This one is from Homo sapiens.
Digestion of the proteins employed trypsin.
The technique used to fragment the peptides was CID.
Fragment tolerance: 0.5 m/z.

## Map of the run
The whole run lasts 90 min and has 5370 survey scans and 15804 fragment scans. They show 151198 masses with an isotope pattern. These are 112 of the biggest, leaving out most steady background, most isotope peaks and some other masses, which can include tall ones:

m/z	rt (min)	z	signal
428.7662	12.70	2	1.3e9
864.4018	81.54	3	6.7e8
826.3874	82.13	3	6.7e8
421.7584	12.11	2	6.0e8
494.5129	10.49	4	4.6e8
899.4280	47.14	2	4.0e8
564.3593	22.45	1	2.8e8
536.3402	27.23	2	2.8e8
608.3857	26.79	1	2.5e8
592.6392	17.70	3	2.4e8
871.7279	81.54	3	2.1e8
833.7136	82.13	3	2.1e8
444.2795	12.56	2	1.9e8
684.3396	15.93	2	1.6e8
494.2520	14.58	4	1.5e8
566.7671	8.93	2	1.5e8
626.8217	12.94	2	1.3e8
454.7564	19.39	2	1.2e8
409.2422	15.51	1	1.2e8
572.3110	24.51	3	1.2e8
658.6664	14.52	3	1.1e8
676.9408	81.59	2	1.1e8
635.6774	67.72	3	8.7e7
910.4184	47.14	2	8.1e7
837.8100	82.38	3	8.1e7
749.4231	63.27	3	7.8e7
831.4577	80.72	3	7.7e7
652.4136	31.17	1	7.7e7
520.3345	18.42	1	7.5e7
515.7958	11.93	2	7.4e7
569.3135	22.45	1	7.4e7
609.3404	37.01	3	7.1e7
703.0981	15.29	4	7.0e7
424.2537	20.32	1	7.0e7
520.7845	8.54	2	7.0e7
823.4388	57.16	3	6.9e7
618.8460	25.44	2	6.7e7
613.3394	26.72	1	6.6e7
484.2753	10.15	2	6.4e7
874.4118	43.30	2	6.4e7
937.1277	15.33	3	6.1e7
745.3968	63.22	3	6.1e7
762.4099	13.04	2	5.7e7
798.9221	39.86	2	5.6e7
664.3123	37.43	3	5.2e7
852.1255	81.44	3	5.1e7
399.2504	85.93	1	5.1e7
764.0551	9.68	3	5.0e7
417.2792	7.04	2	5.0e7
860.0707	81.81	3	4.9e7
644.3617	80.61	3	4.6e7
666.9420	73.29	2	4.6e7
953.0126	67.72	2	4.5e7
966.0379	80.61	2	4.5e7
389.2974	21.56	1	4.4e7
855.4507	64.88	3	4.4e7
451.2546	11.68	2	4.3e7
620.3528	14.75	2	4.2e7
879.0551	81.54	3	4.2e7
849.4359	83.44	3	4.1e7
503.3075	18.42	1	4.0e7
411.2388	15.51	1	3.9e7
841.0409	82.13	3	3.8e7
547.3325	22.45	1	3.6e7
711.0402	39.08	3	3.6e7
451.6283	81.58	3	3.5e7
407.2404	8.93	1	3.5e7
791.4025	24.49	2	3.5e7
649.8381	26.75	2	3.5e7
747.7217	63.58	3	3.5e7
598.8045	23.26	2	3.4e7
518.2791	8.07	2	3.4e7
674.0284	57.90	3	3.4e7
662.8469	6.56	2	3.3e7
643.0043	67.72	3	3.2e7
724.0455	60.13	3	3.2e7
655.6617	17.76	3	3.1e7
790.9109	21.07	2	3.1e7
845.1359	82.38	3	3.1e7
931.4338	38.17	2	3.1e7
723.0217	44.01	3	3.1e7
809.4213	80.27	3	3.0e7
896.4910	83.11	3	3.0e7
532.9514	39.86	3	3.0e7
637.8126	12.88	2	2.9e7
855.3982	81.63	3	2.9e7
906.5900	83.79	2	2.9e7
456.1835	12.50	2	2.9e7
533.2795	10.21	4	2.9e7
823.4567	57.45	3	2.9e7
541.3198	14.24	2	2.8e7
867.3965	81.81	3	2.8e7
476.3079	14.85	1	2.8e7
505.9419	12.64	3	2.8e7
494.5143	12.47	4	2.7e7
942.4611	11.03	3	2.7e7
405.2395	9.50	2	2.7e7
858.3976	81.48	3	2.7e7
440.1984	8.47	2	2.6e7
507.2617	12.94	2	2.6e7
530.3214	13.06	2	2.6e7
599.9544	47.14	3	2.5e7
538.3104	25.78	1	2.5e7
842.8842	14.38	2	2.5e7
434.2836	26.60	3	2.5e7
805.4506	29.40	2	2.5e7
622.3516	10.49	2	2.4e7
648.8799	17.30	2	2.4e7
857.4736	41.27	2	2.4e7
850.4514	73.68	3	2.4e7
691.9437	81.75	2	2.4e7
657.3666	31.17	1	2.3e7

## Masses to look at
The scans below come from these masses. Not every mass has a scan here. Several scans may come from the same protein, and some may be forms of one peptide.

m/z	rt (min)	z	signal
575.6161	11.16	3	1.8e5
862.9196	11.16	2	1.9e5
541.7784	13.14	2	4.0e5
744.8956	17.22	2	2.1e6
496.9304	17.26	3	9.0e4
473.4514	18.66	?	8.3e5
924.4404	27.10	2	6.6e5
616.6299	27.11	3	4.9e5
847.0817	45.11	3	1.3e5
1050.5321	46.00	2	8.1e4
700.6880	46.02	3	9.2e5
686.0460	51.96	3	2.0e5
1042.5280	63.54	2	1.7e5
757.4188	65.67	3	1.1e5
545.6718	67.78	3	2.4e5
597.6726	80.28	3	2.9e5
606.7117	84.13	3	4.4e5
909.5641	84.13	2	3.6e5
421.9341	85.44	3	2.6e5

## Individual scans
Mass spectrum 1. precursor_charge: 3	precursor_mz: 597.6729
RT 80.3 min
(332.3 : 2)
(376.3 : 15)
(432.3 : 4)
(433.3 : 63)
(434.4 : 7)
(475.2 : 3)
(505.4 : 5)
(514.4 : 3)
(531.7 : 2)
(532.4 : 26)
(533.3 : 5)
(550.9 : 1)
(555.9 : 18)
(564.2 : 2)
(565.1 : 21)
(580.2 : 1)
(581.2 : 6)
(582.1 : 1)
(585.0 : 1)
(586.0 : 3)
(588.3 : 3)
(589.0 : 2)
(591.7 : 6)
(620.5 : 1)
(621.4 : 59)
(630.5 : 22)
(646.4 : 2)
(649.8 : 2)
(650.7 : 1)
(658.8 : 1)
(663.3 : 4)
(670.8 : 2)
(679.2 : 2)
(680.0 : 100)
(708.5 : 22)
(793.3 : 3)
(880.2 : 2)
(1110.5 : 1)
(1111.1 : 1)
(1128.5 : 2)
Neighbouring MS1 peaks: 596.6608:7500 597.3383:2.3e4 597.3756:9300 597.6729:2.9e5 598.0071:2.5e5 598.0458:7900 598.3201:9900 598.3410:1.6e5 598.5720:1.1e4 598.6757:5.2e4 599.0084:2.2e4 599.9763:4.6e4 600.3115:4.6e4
Match: (tmt)-YGPVFSFTMVGK(tmt) - very strong, 99%
Ions assigned:
y1	376.3
y2	433.3
y2 isotope	434.4
b7-H2O++	505.4
y3	532.4
y3 isotope	533.3
b8-H2O++	555.9
b8++ or y8-NH3++	565.1
precursor-H2O+++	591.7
b9-H2O++	621.4
b9++	630.5
y4	663.3
b10-H2O++	670.8
b10++	680.0
b11++	708.5
b5	793.3

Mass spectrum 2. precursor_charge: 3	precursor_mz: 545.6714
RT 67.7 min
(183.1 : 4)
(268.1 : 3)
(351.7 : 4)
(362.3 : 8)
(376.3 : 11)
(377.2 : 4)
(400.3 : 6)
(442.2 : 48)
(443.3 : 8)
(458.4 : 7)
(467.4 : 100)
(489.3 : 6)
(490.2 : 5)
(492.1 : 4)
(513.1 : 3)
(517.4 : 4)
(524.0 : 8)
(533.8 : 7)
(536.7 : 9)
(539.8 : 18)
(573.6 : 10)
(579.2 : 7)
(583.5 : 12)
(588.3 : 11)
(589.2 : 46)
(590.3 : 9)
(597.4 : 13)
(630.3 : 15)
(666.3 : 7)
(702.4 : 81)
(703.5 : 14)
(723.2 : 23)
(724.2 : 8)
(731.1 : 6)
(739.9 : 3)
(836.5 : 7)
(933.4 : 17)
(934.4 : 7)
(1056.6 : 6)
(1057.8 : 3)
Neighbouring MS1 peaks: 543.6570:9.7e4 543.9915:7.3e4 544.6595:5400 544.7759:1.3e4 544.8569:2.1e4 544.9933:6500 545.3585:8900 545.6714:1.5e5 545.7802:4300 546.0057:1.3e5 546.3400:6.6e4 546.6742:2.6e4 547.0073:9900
Match: (tmt)-FLVIPLGSHPVAR - very strong, 99%
Ions assigned:
y7++	362.3
y4	442.2
y4 isotope	443.3
y9++	467.4
y10++	524.0
precursor-H2O+++	539.8
y11++	573.6
y5	579.2
b9-H2O++	588.3
b3	589.2
b3 isotope	590.3
b9++	597.4
y12++	630.3
y6	666.3
b4	702.4
b4 isotope	703.5
y7	723.2
y7 isotope	724.2
b12++	731.1
y8	836.5
y9	933.4
y9 isotope	934.4
b8	1056.6

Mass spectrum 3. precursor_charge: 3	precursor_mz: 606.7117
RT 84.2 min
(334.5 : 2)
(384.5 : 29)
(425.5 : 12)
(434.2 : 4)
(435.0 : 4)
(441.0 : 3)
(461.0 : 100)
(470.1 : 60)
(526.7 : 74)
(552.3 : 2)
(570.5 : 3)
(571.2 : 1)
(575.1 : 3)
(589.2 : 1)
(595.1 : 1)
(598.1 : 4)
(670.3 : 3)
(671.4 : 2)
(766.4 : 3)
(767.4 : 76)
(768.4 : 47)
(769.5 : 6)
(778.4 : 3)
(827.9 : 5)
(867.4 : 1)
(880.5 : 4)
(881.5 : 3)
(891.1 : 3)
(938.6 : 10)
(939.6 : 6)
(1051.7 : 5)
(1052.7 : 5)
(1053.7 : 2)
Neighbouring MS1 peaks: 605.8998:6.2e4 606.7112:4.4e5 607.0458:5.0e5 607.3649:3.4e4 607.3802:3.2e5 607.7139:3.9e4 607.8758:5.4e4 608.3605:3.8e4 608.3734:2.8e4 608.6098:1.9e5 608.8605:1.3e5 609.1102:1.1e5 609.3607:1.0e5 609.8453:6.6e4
Match: (tmt)-INLPVTALPPLWVR - strong, 90%
Ions assigned:
y6++	384.5
b6-H2O++	425.5
y7++	441.0
b7-H2O++	461.0
b7++	470.1
y9++ or b8++	526.7
b3	570.5
b9++	575.1
y5	670.3
b5	766.4
y6	767.4
y6 isotope	768.4
y7	880.5
b7	938.6
b7 isotope	939.6
b8	1051.7
y9	1052.7
y9 isotope	1053.7

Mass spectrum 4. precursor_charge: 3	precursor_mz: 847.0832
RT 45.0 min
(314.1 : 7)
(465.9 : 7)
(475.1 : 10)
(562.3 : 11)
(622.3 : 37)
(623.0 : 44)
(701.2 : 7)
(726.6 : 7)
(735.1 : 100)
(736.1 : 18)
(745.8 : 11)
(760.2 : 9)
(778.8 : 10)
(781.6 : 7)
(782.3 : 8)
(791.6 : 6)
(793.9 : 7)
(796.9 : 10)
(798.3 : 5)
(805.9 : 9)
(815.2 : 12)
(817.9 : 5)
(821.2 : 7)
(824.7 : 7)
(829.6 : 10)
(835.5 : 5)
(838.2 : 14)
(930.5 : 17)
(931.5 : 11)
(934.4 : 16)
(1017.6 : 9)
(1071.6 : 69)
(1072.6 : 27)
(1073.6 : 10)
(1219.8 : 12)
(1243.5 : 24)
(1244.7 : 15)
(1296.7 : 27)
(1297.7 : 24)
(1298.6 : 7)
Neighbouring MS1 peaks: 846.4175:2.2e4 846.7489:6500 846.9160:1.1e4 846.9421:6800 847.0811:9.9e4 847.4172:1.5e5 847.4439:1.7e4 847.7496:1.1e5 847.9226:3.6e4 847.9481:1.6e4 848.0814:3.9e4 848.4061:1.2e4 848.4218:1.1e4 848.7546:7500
Match: (tmt)-LPNC(cam)EDLPQPESPEAANC(cam)IR - strong, 90%
Ions assigned:
y8++	465.9
y4	562.3
y11++	622.3
y13++	735.1
y14-H2O++	782.3
y14++	791.6
b12++	805.9
y8	930.5
y8 isotope	931.5
y9	1017.6
b7	1071.6
b7 isotope	1072.6
y11	1243.5
y11 isotope	1244.7
b9	1296.7
b9 isotope	1297.7

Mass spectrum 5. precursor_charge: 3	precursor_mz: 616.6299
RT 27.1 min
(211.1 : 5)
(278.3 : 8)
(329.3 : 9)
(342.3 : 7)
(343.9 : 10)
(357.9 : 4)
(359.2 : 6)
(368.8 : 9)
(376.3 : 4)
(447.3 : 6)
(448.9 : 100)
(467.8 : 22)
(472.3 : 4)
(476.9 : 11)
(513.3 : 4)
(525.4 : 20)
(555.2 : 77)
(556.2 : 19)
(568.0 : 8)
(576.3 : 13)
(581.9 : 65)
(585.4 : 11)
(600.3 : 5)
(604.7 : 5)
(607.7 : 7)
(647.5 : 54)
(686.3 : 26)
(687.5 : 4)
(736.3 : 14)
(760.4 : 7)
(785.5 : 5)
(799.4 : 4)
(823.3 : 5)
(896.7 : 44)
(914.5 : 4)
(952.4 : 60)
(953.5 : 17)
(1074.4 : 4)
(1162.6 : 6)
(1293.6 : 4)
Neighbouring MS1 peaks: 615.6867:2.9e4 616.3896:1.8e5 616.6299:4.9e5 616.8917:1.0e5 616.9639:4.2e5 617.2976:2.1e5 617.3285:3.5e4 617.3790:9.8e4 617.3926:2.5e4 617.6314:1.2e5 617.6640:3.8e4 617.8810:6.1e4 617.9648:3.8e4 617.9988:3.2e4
Match: (tmt)-C(cam)SVC(cam)SEPIMPEPGR - very strong, 99%
Ions assigned:
y5++	278.3
y3	329.3
y6++	343.9
b4++	368.8
y8++	448.9
b6++	476.9
y9++	513.3
b7++	525.4
y5	555.2
y5 isotope	556.2
b3	576.3
b8++	581.9
b9++	647.5
y6	686.3
b4	736.3
b11++	760.4
y7	799.4
b5	823.3
b6	952.4
b6 isotope	953.5
b8	1162.6
b9	1293.6

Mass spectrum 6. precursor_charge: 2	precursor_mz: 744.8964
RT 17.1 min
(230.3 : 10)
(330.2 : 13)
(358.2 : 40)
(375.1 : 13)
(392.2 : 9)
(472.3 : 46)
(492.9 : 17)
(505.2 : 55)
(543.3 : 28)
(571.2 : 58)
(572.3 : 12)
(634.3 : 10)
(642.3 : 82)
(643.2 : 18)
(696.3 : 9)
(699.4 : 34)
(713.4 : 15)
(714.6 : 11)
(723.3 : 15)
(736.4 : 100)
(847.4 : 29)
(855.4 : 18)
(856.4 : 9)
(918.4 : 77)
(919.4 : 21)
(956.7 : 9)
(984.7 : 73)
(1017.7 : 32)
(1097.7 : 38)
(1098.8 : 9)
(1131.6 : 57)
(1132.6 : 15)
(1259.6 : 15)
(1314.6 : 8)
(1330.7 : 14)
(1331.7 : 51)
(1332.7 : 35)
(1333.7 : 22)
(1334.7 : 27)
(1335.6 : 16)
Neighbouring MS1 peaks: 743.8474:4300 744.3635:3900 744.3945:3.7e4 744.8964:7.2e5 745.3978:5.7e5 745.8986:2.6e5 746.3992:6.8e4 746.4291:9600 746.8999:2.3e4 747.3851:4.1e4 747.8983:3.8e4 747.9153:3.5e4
Match: (tmt)-QNVAVNELC(cam)GR - very strong, 99%
Ions assigned:
a1	330.2
b1	358.2
y3-NH3 or y6++	375.1
y3	392.2
b2	472.3
y4	505.2
a3	543.3
b3	571.2
b3 isotope	572.3
y5	634.3
b4	642.3
b4 isotope	643.2
a5	713.4
b5-H2O	723.3
y7	847.4
b6	855.4
b6 isotope	856.4
y8	918.4
y8 isotope	919.4
b7	984.7
y9	1017.7
b8	1097.7
b8 isotope	1098.8
y10	1131.6
y10 isotope	1132.6
b10	1314.6

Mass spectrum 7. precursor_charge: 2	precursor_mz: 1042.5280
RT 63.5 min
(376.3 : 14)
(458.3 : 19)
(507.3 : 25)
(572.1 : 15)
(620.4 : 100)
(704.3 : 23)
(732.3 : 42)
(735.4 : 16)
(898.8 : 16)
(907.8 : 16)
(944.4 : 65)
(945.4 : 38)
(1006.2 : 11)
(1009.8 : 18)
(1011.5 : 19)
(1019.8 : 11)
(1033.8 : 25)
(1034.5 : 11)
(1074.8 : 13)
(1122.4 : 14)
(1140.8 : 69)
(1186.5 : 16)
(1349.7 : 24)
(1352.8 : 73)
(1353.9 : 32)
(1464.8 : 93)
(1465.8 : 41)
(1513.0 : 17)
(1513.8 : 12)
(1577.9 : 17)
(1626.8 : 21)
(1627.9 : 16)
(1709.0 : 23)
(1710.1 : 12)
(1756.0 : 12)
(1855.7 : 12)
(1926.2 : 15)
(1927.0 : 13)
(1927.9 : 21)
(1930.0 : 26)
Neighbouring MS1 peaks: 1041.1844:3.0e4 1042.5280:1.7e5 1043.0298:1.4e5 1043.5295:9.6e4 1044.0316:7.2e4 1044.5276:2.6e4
Match: (tmt)-VENC(cam)PDELYDIMK(tmt) - very strong, 99%
Ions assigned:
y1	376.3
b2	458.3
y2	507.3
b3	572.1
y3	620.4
a4	704.3
b4	732.3
y4	735.4
y5	898.8
b6	944.4
b6 isotope	945.4
y6	1011.5
precursor-H2O++	1033.8
precursor-NH3++	1034.5
y7	1140.8
b8	1186.5
b9	1349.7
y9	1352.8
y9 isotope	1353.9
b10	1464.8
b10 isotope	1465.8
y10	1513.0
y10 isotope	1513.8
b11	1577.9
y11	1626.8
y11 isotope	1627.9
b12	1709.0
b12 isotope	1710.1
y12	1756.0

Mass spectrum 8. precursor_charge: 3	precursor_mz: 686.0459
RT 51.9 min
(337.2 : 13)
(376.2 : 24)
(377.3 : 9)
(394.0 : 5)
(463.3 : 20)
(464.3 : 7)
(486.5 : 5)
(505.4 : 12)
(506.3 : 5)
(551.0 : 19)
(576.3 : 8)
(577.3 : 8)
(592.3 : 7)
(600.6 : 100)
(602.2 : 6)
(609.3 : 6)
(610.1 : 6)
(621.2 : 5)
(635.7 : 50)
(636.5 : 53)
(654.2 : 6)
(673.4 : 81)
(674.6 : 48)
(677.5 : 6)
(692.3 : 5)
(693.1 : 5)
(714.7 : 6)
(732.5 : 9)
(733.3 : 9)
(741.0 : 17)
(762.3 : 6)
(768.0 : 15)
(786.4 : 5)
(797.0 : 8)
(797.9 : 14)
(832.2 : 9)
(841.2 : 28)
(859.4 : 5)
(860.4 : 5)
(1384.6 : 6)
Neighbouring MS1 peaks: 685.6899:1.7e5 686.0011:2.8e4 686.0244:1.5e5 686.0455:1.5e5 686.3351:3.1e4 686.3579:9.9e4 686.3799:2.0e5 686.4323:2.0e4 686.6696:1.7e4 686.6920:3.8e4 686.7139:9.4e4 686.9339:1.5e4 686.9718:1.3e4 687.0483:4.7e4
Match: (tmt)-EDQC(cam)PLQVALPAEK(tmt) - very strong, 99%
Ions assigned:
y4++	337.2
y1	376.2
y2	505.4
y2 isotope	506.3
b7++	551.0
y3	576.3
b8++	600.6
b3	602.2
b9++	635.7
y4	673.4
b10++	692.3
b11++	741.0
b4	762.3
y5	786.4
b13-H2O++	832.2
b13++	841.2
b5	859.4

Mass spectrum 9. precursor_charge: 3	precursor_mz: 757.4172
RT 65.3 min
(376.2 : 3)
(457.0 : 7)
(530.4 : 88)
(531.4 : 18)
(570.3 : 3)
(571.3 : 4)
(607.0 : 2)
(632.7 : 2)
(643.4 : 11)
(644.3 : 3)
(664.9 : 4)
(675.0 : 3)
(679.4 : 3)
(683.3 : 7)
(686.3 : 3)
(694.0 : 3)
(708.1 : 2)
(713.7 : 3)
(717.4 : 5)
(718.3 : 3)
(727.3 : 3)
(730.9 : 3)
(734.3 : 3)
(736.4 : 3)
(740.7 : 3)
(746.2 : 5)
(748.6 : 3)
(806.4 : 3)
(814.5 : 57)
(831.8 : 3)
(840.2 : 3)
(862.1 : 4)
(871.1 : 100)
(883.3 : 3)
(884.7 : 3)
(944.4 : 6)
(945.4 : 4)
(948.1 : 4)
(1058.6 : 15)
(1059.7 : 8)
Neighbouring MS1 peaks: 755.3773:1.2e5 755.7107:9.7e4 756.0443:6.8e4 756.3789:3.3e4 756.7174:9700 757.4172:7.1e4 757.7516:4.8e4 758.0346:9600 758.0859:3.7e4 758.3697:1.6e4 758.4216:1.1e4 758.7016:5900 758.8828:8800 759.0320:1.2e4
Match: (tmt)-STGNELLNPEDDLLPGK(tmt) - very strong, 99%
Ions assigned:
y1	376.2
y3	530.4
y3 isotope	531.4
b4-H2O	571.3
y9++	607.0
y4	643.4
y4 isotope	644.3
b13++	814.5
b14++	871.1
b7	944.4
b7 isotope	945.4
b16++	948.1
b8	1058.6
b8 isotope	1059.7

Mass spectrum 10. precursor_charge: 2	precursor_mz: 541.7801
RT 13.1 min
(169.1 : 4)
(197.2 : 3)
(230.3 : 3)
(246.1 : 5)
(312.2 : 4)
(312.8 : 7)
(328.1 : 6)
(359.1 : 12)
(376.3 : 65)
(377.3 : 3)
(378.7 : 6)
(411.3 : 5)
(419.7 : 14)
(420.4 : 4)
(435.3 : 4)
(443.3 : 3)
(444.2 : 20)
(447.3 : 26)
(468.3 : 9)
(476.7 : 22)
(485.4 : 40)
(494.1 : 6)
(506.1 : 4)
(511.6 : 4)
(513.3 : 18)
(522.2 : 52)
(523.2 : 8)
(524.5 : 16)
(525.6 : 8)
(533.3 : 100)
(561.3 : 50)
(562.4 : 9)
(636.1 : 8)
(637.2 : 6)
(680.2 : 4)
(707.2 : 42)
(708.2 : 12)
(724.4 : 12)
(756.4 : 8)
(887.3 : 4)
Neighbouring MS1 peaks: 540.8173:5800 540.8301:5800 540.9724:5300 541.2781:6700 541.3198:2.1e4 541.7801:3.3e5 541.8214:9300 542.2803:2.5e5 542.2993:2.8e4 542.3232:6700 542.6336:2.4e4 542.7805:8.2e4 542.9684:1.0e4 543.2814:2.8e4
Match: (ac)-AMNYNAK(tmt) - very strong, 99%
Ions assigned:
b3	359.1
y1	376.3
y1 isotope	377.3
y5++	419.7
y2	447.3
y6++	485.4
a4	494.1
b4	522.2
b4 isotope	523.2
y3	561.3
y3 isotope	562.4
b5	636.1
b6	707.2
b6 isotope	708.2
y4	724.4

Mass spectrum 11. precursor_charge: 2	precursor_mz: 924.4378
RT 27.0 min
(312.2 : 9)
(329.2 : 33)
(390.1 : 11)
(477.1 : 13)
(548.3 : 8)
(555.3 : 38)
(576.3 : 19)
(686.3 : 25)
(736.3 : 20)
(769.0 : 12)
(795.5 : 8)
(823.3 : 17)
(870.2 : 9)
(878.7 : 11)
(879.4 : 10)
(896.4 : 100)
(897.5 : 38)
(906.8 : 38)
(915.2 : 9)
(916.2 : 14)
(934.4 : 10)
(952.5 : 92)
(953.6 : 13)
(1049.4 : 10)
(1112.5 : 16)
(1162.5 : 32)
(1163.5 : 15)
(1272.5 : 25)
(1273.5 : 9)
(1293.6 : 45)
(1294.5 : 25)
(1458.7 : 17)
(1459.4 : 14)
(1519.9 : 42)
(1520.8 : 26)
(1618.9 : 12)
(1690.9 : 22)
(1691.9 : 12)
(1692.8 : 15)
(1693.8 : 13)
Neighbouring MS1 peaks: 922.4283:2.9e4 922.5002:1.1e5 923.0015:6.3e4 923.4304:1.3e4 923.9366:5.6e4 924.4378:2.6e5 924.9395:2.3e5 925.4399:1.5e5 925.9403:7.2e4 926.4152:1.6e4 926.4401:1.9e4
Same neutral mass as scan 5, in a different charge state and at about the same time. Recurring here: that scan's b4, b5, b6, b8, b9, y3, y5 and y6.
Match: (tmt)-C(cam)SVC(cam)SEPIMPEPGR - very strong, 99%
Ions assigned:
y3-NH3	312.2
y3	329.2
b1	390.1
b2	477.1
a3	548.3
y5	555.3
b3	576.3
y6	686.3
b4	736.3
b5	823.3
y8-NH3	879.4
y8	896.4
y8 isotope	897.5
precursor-H2O++	915.2
b6-H2O	934.4
b6	952.5
b6 isotope	953.6
b7	1049.4
y10	1112.5
b8	1162.5
b8 isotope	1163.5
y11	1272.5
y11 isotope	1273.5
b9	1293.6
b9 isotope	1294.5
y13	1458.7

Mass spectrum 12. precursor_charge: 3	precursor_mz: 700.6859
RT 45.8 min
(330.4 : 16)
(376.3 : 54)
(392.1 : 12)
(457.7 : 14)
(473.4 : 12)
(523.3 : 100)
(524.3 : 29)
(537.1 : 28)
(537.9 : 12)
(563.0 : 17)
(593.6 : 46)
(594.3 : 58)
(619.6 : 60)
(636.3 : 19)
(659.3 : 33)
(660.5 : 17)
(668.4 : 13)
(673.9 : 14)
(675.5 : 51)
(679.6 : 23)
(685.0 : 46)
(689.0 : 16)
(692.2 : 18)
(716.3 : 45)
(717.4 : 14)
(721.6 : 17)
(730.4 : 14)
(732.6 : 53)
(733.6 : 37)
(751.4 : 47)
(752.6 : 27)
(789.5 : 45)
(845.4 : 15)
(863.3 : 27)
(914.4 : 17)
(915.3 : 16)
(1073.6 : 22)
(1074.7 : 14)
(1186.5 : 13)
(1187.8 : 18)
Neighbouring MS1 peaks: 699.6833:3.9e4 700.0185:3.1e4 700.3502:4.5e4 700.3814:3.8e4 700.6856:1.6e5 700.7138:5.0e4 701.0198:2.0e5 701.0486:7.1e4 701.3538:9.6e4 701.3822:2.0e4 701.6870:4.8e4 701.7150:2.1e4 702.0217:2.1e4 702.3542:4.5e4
Against scan 7, the neutral mass is about 15.99 Da heavier. Recurring here: that scan's b8 and y1. Moved by the same mass: that scan's y2 to 523.3, y4 to 751.4, y5 to 914.4.
Match: (tmt)-VENC(cam)PDELYDIM(ox)K(tmt) - very strong, 99%
Ions assigned:
y1	376.3
y5++	457.7
y2	523.3
y2 isotope	524.3
b7++	537.1
b8++	593.6
y3 or y8++	636.3
b9++	675.5
y9++	685.0
b10++ or b4	732.6
y4	751.4
b11++	789.5
b12++	863.3
y5	914.4
b7	1073.6
b7 isotope	1074.7
b8	1186.5

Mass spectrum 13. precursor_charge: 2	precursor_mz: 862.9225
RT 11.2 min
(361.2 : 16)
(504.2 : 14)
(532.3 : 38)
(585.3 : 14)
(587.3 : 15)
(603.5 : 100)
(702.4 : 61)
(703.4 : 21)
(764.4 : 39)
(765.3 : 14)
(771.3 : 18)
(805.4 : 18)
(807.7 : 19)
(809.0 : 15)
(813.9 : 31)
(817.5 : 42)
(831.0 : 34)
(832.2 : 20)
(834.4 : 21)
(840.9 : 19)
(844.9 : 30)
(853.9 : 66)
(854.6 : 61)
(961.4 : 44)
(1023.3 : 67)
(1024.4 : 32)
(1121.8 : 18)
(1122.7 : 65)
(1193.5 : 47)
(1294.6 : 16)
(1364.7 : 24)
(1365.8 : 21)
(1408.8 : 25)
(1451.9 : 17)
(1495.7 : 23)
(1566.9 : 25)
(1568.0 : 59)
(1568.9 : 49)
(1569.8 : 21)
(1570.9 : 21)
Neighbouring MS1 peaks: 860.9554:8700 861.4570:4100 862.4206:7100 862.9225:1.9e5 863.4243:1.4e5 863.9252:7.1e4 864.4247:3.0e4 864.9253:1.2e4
Match: (tmt)-SNTAVC(cam)VC(cam)NESVR - very strong, 99%
Ions assigned:
y3	361.2
a3	504.2
b3	532.3
b4-H2O	585.3
y5-NH3	587.3
b4	603.5
b5	702.4
b5 isotope	703.4
y6	764.4
y6 isotope	765.3
a6	834.4
precursor-H2O++	853.9
b7	961.4
y8	1023.3
y8 isotope	1024.4
b8	1121.8
y9	1122.7
y10	1193.5
y11	1294.6
b10	1364.7
b10 isotope	1365.8
y12	1408.8
b11	1451.9

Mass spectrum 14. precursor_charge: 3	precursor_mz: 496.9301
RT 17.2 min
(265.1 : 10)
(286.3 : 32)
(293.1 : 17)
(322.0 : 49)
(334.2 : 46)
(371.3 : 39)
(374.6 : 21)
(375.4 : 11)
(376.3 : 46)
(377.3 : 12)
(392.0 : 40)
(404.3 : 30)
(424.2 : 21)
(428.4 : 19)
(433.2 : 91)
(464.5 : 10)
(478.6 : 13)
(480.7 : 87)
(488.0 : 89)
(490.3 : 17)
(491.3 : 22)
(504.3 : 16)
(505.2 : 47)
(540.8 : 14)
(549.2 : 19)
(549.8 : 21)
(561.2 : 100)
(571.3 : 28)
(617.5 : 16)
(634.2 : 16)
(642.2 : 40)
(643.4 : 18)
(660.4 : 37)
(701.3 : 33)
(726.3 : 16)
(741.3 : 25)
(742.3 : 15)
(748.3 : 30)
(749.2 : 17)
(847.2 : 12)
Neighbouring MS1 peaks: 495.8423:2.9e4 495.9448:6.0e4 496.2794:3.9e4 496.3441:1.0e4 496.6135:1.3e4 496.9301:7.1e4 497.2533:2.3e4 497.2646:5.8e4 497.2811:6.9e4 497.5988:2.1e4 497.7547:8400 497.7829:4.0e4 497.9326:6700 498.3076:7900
The same neutral mass as scan 6, in a different charge state and at about the same time. Recurring here: scan 6's b3, b4, y3, y4, y5 and y7.
Match: (tmt)-QNVAVNELC(cam)GR - very strong, 99%
Ions assigned:
b5++	371.3
y6++	374.6
y3	392.0
y7++	424.2
b6++	428.4
y4	505.2
b8++	549.2
b3	571.3
y5	634.2
b4	642.2
b4 isotope	643.4
b5	741.3
b5 isotope	742.3
y6	748.3
y6 isotope	749.2
y7	847.2

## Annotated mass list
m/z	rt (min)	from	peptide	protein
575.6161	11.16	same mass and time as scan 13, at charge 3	(tmt)-SNTAVC(cam)VC(cam)NESVR	ARHGAP21
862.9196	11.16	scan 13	(tmt)-SNTAVC(cam)VC(cam)NESVR	ARHGAP21
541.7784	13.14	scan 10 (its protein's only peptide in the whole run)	(ac)-AMNYNAK(tmt)	TMEM30A (rests on one peptide)
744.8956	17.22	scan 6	(tmt)-QNVAVNELC(cam)GR	ZYX
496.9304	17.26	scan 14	(tmt)-QNVAVNELC(cam)GR	ZYX
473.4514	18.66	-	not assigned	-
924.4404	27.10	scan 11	(tmt)-C(cam)SVC(cam)SEPIMPEPGR	ZYX
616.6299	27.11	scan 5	(tmt)-C(cam)SVC(cam)SEPIMPEPGR	ZYX
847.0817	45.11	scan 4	(tmt)-LPNC(cam)EDLPQPESPEAANC(cam)IR	ROR1
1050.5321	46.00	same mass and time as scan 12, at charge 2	(tmt)-VENC(cam)PDELYDIM(ox)K(tmt)	LYN
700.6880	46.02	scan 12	(tmt)-VENC(cam)PDELYDIM(ox)K(tmt)	LYN
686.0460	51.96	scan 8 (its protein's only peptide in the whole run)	(tmt)-EDQC(cam)PLQVALPAEK(tmt)	NKD2 (rests on one peptide)
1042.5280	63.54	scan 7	(tmt)-VENC(cam)PDELYDIMK(tmt)	LYN
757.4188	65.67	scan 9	(tmt)-STGNELLNPEDDLLPGK(tmt)	GPHN
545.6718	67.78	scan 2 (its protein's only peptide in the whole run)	(tmt)-FLVIPLGSHPVAR	PACS2 (rests on one peptide)
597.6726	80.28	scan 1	(tmt)-YGPVFSFTMVGK(tmt)	CYP51A1
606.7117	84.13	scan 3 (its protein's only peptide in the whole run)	(tmt)-INLPVTALPPLWVR	ZWILCH (rests on one peptide)
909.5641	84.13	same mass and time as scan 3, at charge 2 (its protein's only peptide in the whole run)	(tmt)-INLPVTALPPLWVR	ZWILCH (rests on one peptide)
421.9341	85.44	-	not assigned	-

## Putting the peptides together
- Scans 5, 6, 11 and 14: 2 peptides of Zyxin (ZYX, Q15942). These scans cover residues 376-386 and 504-517 of its 572 residues.